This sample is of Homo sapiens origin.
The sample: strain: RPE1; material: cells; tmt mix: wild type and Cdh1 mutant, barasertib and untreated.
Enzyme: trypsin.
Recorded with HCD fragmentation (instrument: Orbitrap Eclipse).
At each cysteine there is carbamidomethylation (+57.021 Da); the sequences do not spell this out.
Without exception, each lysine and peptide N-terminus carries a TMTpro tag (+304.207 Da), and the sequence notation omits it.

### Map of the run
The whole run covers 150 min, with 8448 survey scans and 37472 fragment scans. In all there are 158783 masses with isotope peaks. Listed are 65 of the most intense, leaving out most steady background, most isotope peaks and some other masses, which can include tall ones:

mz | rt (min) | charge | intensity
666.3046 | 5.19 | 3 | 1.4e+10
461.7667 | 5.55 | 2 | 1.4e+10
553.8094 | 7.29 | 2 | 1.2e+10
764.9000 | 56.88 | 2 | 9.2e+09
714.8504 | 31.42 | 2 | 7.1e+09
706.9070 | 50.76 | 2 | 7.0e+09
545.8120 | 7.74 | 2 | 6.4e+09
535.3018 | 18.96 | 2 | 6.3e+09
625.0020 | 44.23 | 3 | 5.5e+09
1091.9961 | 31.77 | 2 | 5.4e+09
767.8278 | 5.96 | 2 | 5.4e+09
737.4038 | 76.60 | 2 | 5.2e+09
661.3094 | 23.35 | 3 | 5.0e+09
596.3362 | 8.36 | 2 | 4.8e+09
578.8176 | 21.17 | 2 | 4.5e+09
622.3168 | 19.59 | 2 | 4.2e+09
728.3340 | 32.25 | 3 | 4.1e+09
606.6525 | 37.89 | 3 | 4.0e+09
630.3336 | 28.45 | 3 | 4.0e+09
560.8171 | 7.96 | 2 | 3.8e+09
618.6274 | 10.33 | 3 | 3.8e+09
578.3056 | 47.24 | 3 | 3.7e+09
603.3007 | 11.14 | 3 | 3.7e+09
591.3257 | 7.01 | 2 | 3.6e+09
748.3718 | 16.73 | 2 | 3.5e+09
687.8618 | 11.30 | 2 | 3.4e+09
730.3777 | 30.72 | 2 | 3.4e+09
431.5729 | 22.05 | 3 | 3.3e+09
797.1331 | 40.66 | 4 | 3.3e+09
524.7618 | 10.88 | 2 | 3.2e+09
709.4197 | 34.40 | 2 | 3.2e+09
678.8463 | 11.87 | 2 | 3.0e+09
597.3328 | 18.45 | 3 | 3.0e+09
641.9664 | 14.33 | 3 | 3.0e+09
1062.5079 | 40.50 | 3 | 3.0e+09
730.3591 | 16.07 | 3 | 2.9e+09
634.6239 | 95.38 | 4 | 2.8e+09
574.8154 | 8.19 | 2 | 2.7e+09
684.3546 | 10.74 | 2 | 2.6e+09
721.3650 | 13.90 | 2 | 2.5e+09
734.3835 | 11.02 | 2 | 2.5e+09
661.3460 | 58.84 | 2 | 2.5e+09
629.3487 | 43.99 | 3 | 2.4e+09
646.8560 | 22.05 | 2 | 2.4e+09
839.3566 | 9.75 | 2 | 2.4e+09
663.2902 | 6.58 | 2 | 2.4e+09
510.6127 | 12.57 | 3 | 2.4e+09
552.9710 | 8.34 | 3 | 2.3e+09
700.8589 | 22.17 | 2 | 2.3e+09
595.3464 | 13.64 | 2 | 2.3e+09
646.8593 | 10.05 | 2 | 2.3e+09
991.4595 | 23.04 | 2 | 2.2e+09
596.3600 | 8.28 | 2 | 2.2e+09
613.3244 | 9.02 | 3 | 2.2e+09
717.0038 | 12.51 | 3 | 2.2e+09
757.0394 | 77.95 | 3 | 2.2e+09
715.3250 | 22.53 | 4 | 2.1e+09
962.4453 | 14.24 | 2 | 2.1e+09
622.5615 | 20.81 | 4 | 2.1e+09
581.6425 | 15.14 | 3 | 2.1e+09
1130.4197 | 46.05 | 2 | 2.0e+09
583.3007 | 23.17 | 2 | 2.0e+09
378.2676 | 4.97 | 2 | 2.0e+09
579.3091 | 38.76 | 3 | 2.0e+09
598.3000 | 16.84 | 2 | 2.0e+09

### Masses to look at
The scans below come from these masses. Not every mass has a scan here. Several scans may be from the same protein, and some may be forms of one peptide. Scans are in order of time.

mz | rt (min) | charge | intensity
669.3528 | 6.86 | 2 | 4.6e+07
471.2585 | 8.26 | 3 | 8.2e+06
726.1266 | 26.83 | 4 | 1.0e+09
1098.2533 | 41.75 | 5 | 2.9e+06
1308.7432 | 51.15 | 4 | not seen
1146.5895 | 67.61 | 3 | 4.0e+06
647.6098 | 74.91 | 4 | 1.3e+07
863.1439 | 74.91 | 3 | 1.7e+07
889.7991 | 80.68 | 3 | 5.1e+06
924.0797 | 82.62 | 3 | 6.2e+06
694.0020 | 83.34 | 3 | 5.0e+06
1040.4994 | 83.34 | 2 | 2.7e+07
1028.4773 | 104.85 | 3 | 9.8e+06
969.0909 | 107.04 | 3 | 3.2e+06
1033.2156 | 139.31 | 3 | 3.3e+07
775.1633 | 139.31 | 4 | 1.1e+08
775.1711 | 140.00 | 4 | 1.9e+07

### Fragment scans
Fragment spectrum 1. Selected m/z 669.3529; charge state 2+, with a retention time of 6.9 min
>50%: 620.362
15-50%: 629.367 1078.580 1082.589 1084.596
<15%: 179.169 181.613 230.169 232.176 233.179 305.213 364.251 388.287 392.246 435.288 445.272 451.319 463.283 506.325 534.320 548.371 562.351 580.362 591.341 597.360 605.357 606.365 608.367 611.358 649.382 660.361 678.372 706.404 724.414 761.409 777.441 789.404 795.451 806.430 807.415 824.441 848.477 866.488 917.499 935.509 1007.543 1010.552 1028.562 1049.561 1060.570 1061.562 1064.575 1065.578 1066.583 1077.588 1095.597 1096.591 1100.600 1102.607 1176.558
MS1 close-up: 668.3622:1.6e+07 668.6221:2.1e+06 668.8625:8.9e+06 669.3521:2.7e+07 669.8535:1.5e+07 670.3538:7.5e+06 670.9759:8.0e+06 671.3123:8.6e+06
Call: SAAGS[Phospho]EK, 99%
From: Transcription elongation factor SPT5 (SUPT5H, O00267)
Fragment annotation: 451.319: y1, 580.362: y2, 392.246: b1, 463.283: b2, 534.320: b3, 591.341: b4, 562.351: y2-H2O, 649.382: y3-H3PO4, 706.404: y4-H3PO4, 777.441: y5-H3PO4, 848.477: y6-H3PO4, 445.272: b2-H2O, 660.361: b5-H3PO4, 789.404: b6-H3PO4, 364.251: a1, 435.288: a2, 506.325: a3, 620.362: precursor-H3PO4++, 305.213: intact tag

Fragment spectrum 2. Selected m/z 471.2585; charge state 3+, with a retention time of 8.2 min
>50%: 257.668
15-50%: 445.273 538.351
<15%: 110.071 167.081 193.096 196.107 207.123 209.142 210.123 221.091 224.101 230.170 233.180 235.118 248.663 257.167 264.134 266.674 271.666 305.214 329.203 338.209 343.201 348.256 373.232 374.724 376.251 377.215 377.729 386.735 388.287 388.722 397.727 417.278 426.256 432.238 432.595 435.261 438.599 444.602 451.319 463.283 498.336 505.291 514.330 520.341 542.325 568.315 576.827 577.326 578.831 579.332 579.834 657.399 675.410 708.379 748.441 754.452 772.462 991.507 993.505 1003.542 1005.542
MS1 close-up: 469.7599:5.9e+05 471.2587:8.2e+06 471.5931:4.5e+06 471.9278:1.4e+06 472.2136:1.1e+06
Call: AS[Phospho]PPHSK, 99%
From: Fibrosin-1-like protein (FBRSL1, Q9HCM7)
Fragment annotation: 451.319: y1, 538.351: y2, 675.410: y3, 338.209: y3++, 772.462: y4, 386.735: y4++, 435.261: y5++, 376.251: b1, 520.341: y2-H2O, 657.399: y3-H2O, 329.203: y3-H2O++, 754.452: y4-H2O, 377.729: y4-H2O++, 426.256: y5-H2O++, 445.273: b2-H3PO4, 542.325: b3-H3PO4, 388.722: b5-H3PO4++, 432.238: b6-H3PO4++, 348.256: a1, 438.599: precursor-H3PO4+++, 110.071: imm H, 305.214: intact tag

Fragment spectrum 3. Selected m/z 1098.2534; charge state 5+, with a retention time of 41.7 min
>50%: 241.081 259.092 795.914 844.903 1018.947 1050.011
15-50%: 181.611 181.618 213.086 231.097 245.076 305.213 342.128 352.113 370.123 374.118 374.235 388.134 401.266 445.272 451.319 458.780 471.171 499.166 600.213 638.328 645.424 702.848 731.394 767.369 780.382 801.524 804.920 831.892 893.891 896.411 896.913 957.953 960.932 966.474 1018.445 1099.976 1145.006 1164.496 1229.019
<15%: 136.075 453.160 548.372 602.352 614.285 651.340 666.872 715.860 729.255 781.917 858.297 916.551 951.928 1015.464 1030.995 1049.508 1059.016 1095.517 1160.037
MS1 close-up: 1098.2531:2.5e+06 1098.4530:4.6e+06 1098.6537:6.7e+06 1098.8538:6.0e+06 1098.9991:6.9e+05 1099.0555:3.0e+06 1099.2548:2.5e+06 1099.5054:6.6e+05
Call: S[Phospho]AAGS[Phospho]EKEEEPEDEEEEEEEEEYDEEEEEEDDDRPPK, 99%
From: Transcription elongation factor SPT5 (SUPT5H, O00267)
Fragment annotation: 451.319: y1, 548.372: y2, 645.424: y3, 801.524: y4, 401.266: y4++, 916.551: y5, 458.780: y5++, 638.328: y8++, 702.848: y9++, 767.369: y10++, 831.892: y11++, 896.411: y12++, 960.932: y13++, 1018.445: y14++, 1099.976: y15++, 1164.496: y16++, 1229.019: y17++, 614.285: b3, 893.891: b10++, 951.928: y13-H2O++, 445.272: b2-H3PO4, 651.340: b7-H3PO4++, 715.860: b8-H3PO4++, 780.382: b9-H3PO4++, 844.903: b10-H3PO4++, 957.953: b12-H3PO4++, 1015.464: b13-H3PO4++, 231.097: internal EE-CO, 241.081: internal EE-H2O, 245.076: internal ED, 259.092: internal EE, 342.128: internal PED, 370.123: internal EEE-H2O, 374.118: internal EDE, 388.134: internal EEE, 471.171: internal EPED, 600.213: internal PEDEE, 729.255: internal PEDEEE, 136.075: imm Y, 305.213: intact tag, 896.913: y12++ isotope, 1018.947: y14++ isotope

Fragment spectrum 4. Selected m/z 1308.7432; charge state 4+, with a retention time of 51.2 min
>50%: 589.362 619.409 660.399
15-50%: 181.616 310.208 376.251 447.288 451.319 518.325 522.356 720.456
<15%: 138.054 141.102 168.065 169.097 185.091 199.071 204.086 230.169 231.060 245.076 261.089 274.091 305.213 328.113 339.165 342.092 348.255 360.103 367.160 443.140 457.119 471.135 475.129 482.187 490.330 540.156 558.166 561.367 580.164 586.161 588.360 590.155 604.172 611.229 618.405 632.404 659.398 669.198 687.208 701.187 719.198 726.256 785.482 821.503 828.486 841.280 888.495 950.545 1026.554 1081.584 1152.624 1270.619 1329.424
Call: no peptide assigned

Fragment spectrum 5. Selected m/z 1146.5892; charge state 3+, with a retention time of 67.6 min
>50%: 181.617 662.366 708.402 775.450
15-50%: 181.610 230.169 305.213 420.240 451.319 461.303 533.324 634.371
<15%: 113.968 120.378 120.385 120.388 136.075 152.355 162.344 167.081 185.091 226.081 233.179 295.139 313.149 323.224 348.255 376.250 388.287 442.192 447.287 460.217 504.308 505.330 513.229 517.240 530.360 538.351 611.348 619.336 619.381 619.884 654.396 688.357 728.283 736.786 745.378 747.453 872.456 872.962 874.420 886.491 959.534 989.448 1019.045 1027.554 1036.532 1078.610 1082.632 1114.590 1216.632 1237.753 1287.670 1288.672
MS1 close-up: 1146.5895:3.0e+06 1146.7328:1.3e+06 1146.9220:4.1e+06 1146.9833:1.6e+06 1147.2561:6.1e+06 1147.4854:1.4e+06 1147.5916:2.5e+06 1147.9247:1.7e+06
Call: DLELPSQEAPSFQGTES[Phospho]PKPCK, 75% or DLELPSQEAPS[Phospho]FQGTESPKPCK, 15% or DLELPSQEAPSFQGT[Phospho]ESPKPCK, 10%
Positional isomers that this scan does not fully resolve.
From: Inactive rhomboid protein 2 (RHBDF2, Q6PJF5)
Fragment annotation for the leading candidate: 451.319: y1, 611.348: y2, 708.402: y3, 1237.753: y5, 619.381: y5++, 420.240: b1, 533.324: b2, 662.366: b3, 775.450: b4, 959.534: b6, 1216.632: b8, 1287.670: b9, 505.330: a2, 634.371: a3, 747.453: a4, 167.081: internal PS-H2O, 185.091: internal PS, 295.139: internal PSQ-H2O, 313.149: internal PSQ, 442.192: internal PSQE, 460.217: internal PSFQ, 513.229: internal PSQEA, 517.240: internal PSFQG, 530.360: internal PK, 305.213: intact tag, 619.884: y5++ isotope, 1288.672: b9 isotope

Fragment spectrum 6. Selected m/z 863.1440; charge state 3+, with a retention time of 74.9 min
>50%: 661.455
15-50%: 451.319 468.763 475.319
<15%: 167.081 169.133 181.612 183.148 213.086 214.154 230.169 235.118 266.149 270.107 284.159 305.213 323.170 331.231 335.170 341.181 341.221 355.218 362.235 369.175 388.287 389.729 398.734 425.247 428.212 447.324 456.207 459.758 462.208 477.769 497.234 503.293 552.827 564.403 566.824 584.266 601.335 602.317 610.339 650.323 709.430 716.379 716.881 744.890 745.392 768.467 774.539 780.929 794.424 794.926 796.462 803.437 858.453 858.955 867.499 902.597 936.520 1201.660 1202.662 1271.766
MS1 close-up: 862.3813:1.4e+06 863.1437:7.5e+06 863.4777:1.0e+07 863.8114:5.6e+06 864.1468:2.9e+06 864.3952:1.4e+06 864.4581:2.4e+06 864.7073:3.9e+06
Call: GIPHSAS[Phospho]PVSPDGVQIPLK, 98%
From: Inactive rhomboid protein 2 (RHBDF2, Q6PJF5)
Fragment annotation: 451.319: y1, 564.403: y2, 661.455: y3, 331.231: y3++, 774.539: y4, 902.597: y5, 362.235: b1, 475.319: b2, 709.430: b4, 355.218: b4++, 796.462: b5, 398.734: b5++, 867.499: b6, 389.729: b5-H2O++, 425.247: b6-H2O++, 936.520: b7-H3PO4, 468.763: b7-H3PO4++, 566.824: b9-H3PO4++, 610.339: b10-H3PO4++, 650.323: b10-H2O++, 716.379: b12-H3PO4++, 744.890: b13-H3PO4++, 794.424: b14-H3PO4++, 858.453: b15-H3PO4++, 447.324: a2, 768.467: a5, 213.086: internal PD, 235.118: internal PH, 266.149: internal PVS-H2O, 270.107: internal PDG, 284.159: internal PVS, 369.175: internal PDGV, 497.234: internal PDGVQ, 305.213: intact tag, 745.392: b13-H3PO4++ isotope, 858.955: b15-H3PO4++ isotope

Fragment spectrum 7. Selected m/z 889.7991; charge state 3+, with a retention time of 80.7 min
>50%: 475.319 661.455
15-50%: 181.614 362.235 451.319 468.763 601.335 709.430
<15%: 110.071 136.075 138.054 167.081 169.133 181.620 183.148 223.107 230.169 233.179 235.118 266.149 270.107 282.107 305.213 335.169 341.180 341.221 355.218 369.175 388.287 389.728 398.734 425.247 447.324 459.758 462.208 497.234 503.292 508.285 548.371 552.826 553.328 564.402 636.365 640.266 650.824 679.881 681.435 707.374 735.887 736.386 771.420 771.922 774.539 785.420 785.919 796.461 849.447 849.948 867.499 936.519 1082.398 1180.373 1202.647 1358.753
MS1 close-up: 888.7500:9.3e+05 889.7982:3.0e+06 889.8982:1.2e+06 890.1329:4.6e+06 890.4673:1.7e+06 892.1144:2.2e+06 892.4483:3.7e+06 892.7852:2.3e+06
Compared with scan 6, the neutral mass is about 79.97 Da heavier. Recurring here: scan 6's b4++, b5, b5++, b6, y1, y2, y3 and y4.
Call: GIPHSAS[Phospho]PVS[Phospho]PDGVQIPLK, 98%
From: Inactive rhomboid protein 2 (RHBDF2, Q6PJF5)
Fragment annotation: 451.319: y1, 564.402: y2, 661.455: y3, 774.539: y4, 362.235: b1, 475.319: b2, 709.430: b4, 355.218: b4++, 796.461: b5, 398.734: b5++, 867.499: b6, 389.728: b5-H2O++, 425.247: b6-H2O++, 936.519: b7-H3PO4, 468.763: b7-H3PO4++, 447.324: a2, 681.435: a4, 235.118: internal PH, 270.107: internal PDG, 369.175: internal PDGV, 497.234: internal PDGVQ, 110.071: imm H, 305.213: intact tag

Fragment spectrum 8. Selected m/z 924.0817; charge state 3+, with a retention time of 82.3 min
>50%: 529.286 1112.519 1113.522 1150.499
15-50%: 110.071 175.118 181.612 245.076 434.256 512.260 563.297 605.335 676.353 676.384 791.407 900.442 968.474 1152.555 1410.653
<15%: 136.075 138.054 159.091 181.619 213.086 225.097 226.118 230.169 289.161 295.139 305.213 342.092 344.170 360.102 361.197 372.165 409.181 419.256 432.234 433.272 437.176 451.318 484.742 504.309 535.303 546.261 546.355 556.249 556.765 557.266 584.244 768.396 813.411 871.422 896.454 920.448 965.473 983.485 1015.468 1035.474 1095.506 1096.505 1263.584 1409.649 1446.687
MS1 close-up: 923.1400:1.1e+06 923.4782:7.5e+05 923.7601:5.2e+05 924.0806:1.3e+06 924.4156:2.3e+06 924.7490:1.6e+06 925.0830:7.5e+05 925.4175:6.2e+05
Call: EELDEDDIIS[Phospho]DPDSHFPAWR, 99%
From: Putative RNA polymerase II subunit B1 CTD phosphatase RPAP2 (RPAP2, Q8IXW5)
Fragment annotation: 175.118: y1, 361.197: y2, 432.234: y3, 529.286: y4, 676.353: y5, 813.411: y6, 900.442: y7, 1015.468: y8, 1112.519: y9, 556.765: y9++, 434.256: b1, 563.297: b2, 676.384: b3, 791.407: b4, 920.448: b5, 1035.474: b6, 1150.499: b7, 1263.584: b8, 344.170: y2-NH3, 512.260: y4-NH3, 1409.649: y12-H3PO4, 535.303: a2, 213.086: internal DP, 225.097: internal SH, 245.076: internal DE, 342.092: internal DED-H2O, 360.102: internal DED, 372.165: internal SHF, 437.176: internal PDSH, 584.244: internal PDSHF, 110.071: imm H, 159.091: imm W, 305.213: intact tag, 557.266: y9++ isotope, 1113.522: y9 isotope

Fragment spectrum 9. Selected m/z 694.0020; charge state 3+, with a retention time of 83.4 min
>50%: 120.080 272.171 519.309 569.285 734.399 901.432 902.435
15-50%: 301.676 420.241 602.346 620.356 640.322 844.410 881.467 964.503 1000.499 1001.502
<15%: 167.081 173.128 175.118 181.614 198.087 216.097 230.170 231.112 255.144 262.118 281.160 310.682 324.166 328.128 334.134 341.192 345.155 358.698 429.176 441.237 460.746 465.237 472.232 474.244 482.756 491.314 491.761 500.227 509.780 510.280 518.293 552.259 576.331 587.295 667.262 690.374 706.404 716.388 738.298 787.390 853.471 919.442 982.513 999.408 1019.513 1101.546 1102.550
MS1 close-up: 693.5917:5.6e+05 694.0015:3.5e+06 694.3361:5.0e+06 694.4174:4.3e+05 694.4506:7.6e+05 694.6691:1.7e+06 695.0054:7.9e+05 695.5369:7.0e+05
Call: DVTNFTVGGFAPMS[Phospho]PR, 99%
From: Transcription elongation factor SPT5 (SUPT5H, O00267)
Fragment annotation: 175.118: y1, 272.171: y2, 667.262: y5, 334.134: y5++, 738.298: y6, 999.408: y9, 420.241: b1, 519.309: b2, 620.356: b3, 734.399: b4, 881.467: b5, 982.513: b6, 255.144: y2-NH3, 341.192: y3-H3PO4, 472.232: y4-H3PO4, 569.285: y5-H3PO4, 640.322: y6-H3PO4, 787.390: y7-H3PO4, 844.410: y8-H3PO4, 901.432: y9-H3PO4, 1000.499: y10-H3PO4, 1101.546: y11-H3PO4, 602.346: b3-H2O, 716.388: b4-H2O, 964.503: b6-H2O, 491.314: a2, 706.404: a4, 853.471: a5, 198.087: internal TN-H2O, 216.097: internal TN, 262.118: internal NF, 120.080: imm F, 902.435: y9-H3PO4 isotope, 1001.502: y10-H3PO4 isotope

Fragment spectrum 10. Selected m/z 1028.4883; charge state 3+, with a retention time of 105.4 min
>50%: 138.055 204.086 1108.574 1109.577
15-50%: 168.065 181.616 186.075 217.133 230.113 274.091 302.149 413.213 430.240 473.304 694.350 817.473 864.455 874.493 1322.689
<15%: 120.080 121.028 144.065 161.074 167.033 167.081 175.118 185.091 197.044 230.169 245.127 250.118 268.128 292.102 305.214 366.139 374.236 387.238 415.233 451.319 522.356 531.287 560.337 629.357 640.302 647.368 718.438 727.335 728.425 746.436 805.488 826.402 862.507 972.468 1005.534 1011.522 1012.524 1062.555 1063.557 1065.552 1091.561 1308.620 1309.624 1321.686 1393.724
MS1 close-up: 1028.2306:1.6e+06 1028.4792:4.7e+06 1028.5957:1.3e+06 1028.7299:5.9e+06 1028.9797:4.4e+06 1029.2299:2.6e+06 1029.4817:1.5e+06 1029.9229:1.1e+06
Call: S[Phospho]VSSVAGMGMDPSTAGGVPFGLYTPASR, 95%
From: E3 ubiquitin-protein ligase ZNRF1 (ZNRF1, Q8ND25)
Fragment annotation: 175.118: y1, 430.240: y4, 531.287: y5, 694.350: y6, 864.455: y8, 1011.522: y9, 1108.574: y10, 1321.686: y13, 972.468: b7, 413.213: y4-NH3, 473.304: b2-H3PO4, 560.337: b3-H3PO4, 640.302: b3-H2O, 647.368: b4-H3PO4, 727.335: b4-H2O, 746.436: b5-H3PO4, 826.402: b5-H2O, 817.473: b6-H3PO4, 874.493: b7-H3PO4, 1005.534: b8-H3PO4, 1062.555: b9-H3PO4, 1308.620: b11-H3PO4, 230.113: internal TAG, 302.149: internal PFG, 415.233: internal PFGL, 120.080: imm F, 305.214: intact tag, 1012.524: y9 isotope, 1063.557: b9-H3PO4 isotope, 1109.577: y10 isotope, 1309.624: b11-H3PO4 isotope

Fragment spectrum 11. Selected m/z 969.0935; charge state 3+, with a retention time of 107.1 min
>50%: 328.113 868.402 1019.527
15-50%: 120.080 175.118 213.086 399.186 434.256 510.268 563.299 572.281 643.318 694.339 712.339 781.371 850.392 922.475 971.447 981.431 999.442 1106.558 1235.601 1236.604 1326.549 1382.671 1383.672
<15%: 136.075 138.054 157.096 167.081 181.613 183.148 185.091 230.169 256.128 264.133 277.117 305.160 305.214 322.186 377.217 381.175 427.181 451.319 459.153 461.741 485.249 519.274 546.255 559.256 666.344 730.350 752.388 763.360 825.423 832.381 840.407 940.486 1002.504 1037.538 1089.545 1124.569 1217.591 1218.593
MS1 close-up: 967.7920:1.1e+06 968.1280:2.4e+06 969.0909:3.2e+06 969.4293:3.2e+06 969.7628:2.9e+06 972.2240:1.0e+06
Call: EEMSSMPDDVFESPPLS[Phospho]ASYFR, 95%
From: Inactive rhomboid protein 2 (RHBDF2, Q6PJF5)
Fragment annotation: 175.118: y1, 322.186: y2, 485.249: y3, 572.281: y4, 643.318: y5, 559.256: y9++, 434.256: b1, 563.299: b2, 694.339: b3, 781.371: b4, 868.402: b5, 999.442: b6, 1326.549: b9, 305.160: y2-NH3, 712.339: y6-H3PO4, 825.423: y7-H3PO4, 922.475: y8-H3PO4, 461.741: y8-H3PO4++, 1019.527: y9-H3PO4, 510.268: y9-H3PO4++, 1106.558: y10-H3PO4, 1235.601: y11-H3PO4, 1382.671: y12-H3PO4, 763.360: b4-H2O, 850.392: b5-H2O, 981.431: b6-H2O, 666.344: a3, 840.407: a5, 971.447: a6, 157.096: internal SP-CO, 167.081: internal SP-H2O, 185.091: internal SP, 213.086: internal PD, 277.117: internal FE, 328.113: internal PDD, 427.181: internal PDDV, 459.153: internal MPDD, 120.080: imm F, 136.075: imm Y, 305.214: intact tag, 1236.604: y11-H3PO4 isotope, 1383.672: y12-H3PO4 isotope

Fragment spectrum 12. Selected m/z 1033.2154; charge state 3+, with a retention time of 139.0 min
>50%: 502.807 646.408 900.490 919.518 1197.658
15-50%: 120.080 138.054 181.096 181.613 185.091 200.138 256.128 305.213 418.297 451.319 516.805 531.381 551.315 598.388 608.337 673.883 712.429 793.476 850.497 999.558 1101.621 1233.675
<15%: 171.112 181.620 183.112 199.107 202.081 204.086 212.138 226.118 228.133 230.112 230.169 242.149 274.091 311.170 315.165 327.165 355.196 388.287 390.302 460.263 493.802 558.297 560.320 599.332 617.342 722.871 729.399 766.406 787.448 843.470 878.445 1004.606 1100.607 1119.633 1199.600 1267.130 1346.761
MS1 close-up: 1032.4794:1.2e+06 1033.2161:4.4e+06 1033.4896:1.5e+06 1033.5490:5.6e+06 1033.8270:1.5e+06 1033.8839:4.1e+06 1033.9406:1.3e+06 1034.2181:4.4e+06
Call: LLDFGS[Phospho]LSNLQVTQPTVGMNFK, 99%
From: Small ribosomal subunit protein eS17 (RPS17, P08708)
Fragment annotation: 451.319: y1, 598.388: y2, 712.429: y3, 843.470: y4, 900.490: y5, 999.558: y6, 1100.607: y7, 1197.658: y8, 599.332: y8++, 418.297: b1, 531.381: b2, 646.408: b3, 793.476: b4, 850.497: b5, 919.518: b6-H3PO4, 1119.633: b8-H3PO4, 1199.600: b8-H2O, 1233.675: b9-H3PO4, 1346.761: b10-H3PO4, 390.302: a1, 171.112: internal PT-CO, 181.096: internal PT-H2O, 199.107: internal PT, 200.138: internal NL-CO, 202.081: internal SN, 226.118: internal QP, 228.133: internal NL, 230.112: internal TQ, 242.149: internal LQ, 315.165: internal LSN, 327.165: internal TQP, 355.196: internal PTVG, 120.080: imm F, 305.213: intact tag

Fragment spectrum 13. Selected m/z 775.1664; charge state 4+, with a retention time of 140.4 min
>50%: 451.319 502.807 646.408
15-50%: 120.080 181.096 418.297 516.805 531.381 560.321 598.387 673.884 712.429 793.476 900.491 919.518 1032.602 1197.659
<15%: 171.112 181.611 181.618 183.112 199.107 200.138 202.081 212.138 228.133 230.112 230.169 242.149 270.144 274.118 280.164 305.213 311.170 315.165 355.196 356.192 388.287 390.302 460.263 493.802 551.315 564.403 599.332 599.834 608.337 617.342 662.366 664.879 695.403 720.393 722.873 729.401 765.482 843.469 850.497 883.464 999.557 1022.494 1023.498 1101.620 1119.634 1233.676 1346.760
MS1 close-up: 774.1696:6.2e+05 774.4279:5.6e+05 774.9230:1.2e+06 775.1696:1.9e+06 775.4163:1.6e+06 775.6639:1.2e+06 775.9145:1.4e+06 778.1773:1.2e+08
The same neutral mass as scan 12, at another charge. The peaks in common include scan 12's y1, y2, y3, y4, y5, y6, y8 and y8++.
Call: LLDFGS[Phospho]LSNLQVTQPTVGMNFK, 99%
From: Small ribosomal subunit protein eS17 (RPS17, P08708)
Fragment annotation: 451.319: y1, 598.387: y2, 712.429: y3, 843.469: y4, 900.491: y5, 999.557: y6, 1197.659: y8, 599.332: y8++, 418.297: b1, 531.381: b2, 646.408: b3, 793.476: b4, 850.497: b5, 695.403: y3-NH3, 883.464: y5-NH3, 919.518: b6-H3PO4, 1032.602: b7-H3PO4, 1119.634: b8-H3PO4, 1233.676: b9-H3PO4, 1346.760: b10-H3PO4, 390.302: a1, 765.482: a4, 171.112: internal PT-CO, 181.096: internal PT-H2O, 199.107: internal PT, 200.138: internal NL-CO, 202.081: internal SN, 228.133: internal NL, 230.112: internal TQ, 242.149: internal LQ, 315.165: internal LSN, 355.196: internal PTVG, 356.192: internal NLQ, 120.080: imm F, 305.213: intact tag, 599.834: y8++ isotope

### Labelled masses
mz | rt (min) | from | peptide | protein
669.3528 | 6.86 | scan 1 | SAAGS[Phospho]EK | SUPT5H
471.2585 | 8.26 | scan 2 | AS[Phospho]PPHSK | FBRSL1
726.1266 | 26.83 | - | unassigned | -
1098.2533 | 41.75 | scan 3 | S[Phospho]AAGS[Phospho]EKEEEPEDEEEEEEEEEYDEEEEEEDDDRPPK | SUPT5H
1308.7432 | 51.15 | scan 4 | unassigned | -
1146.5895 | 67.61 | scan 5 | DLELPSQEAPSFQGTES[Phospho]PKPCK (site uncertain) | RHBDF2
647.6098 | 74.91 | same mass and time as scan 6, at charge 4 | GIPHSAS[Phospho]PVSPDGVQIPLK | RHBDF2
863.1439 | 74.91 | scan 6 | GIPHSAS[Phospho]PVSPDGVQIPLK | RHBDF2
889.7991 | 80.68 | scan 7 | GIPHSAS[Phospho]PVS[Phospho]PDGVQIPLK | RHBDF2
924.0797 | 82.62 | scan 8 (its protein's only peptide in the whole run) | EELDEDDIIS[Phospho]DPDSHFPAWR | RPAP2 (rests on one peptide)
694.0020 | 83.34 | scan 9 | DVTNFTVGGFAPMS[Phospho]PR | SUPT5H
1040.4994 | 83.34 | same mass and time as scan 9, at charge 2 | DVTNFTVGGFAPMS[Phospho]PR | SUPT5H
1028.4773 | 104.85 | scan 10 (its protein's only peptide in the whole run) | S[Phospho]VSSVAGMGMDPSTAGGVPFGLYTPASR | ZNRF1 (rests on one peptide)
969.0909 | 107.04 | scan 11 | EEMSSMPDDVFESPPLS[Phospho]ASYFR | RHBDF2
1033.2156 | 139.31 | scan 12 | LLDFGS[Phospho]LSNLQVTQPTVGMNFK | RPS17
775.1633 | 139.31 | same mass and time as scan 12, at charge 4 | LLDFGS[Phospho]LSNLQVTQPTVGMNFK | RPS17
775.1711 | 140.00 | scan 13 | LLDFGS[Phospho]LSNLQVTQPTVGMNFK | RPS17

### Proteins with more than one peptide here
- Scans 1, 3 and 9: 3 peptides of Transcription elongation factor SPT5 (SUPT5H, O00267). These scans cover residues 32-68 and 653-668 of its 1087 residues.
- Scans 5, 6, 7 and 11: 3 peptides of Inactive rhomboid protein 2 (RHBDF2, Q6PJF5). These scans cover residues 161-182 and 297-337 of its 856 residues.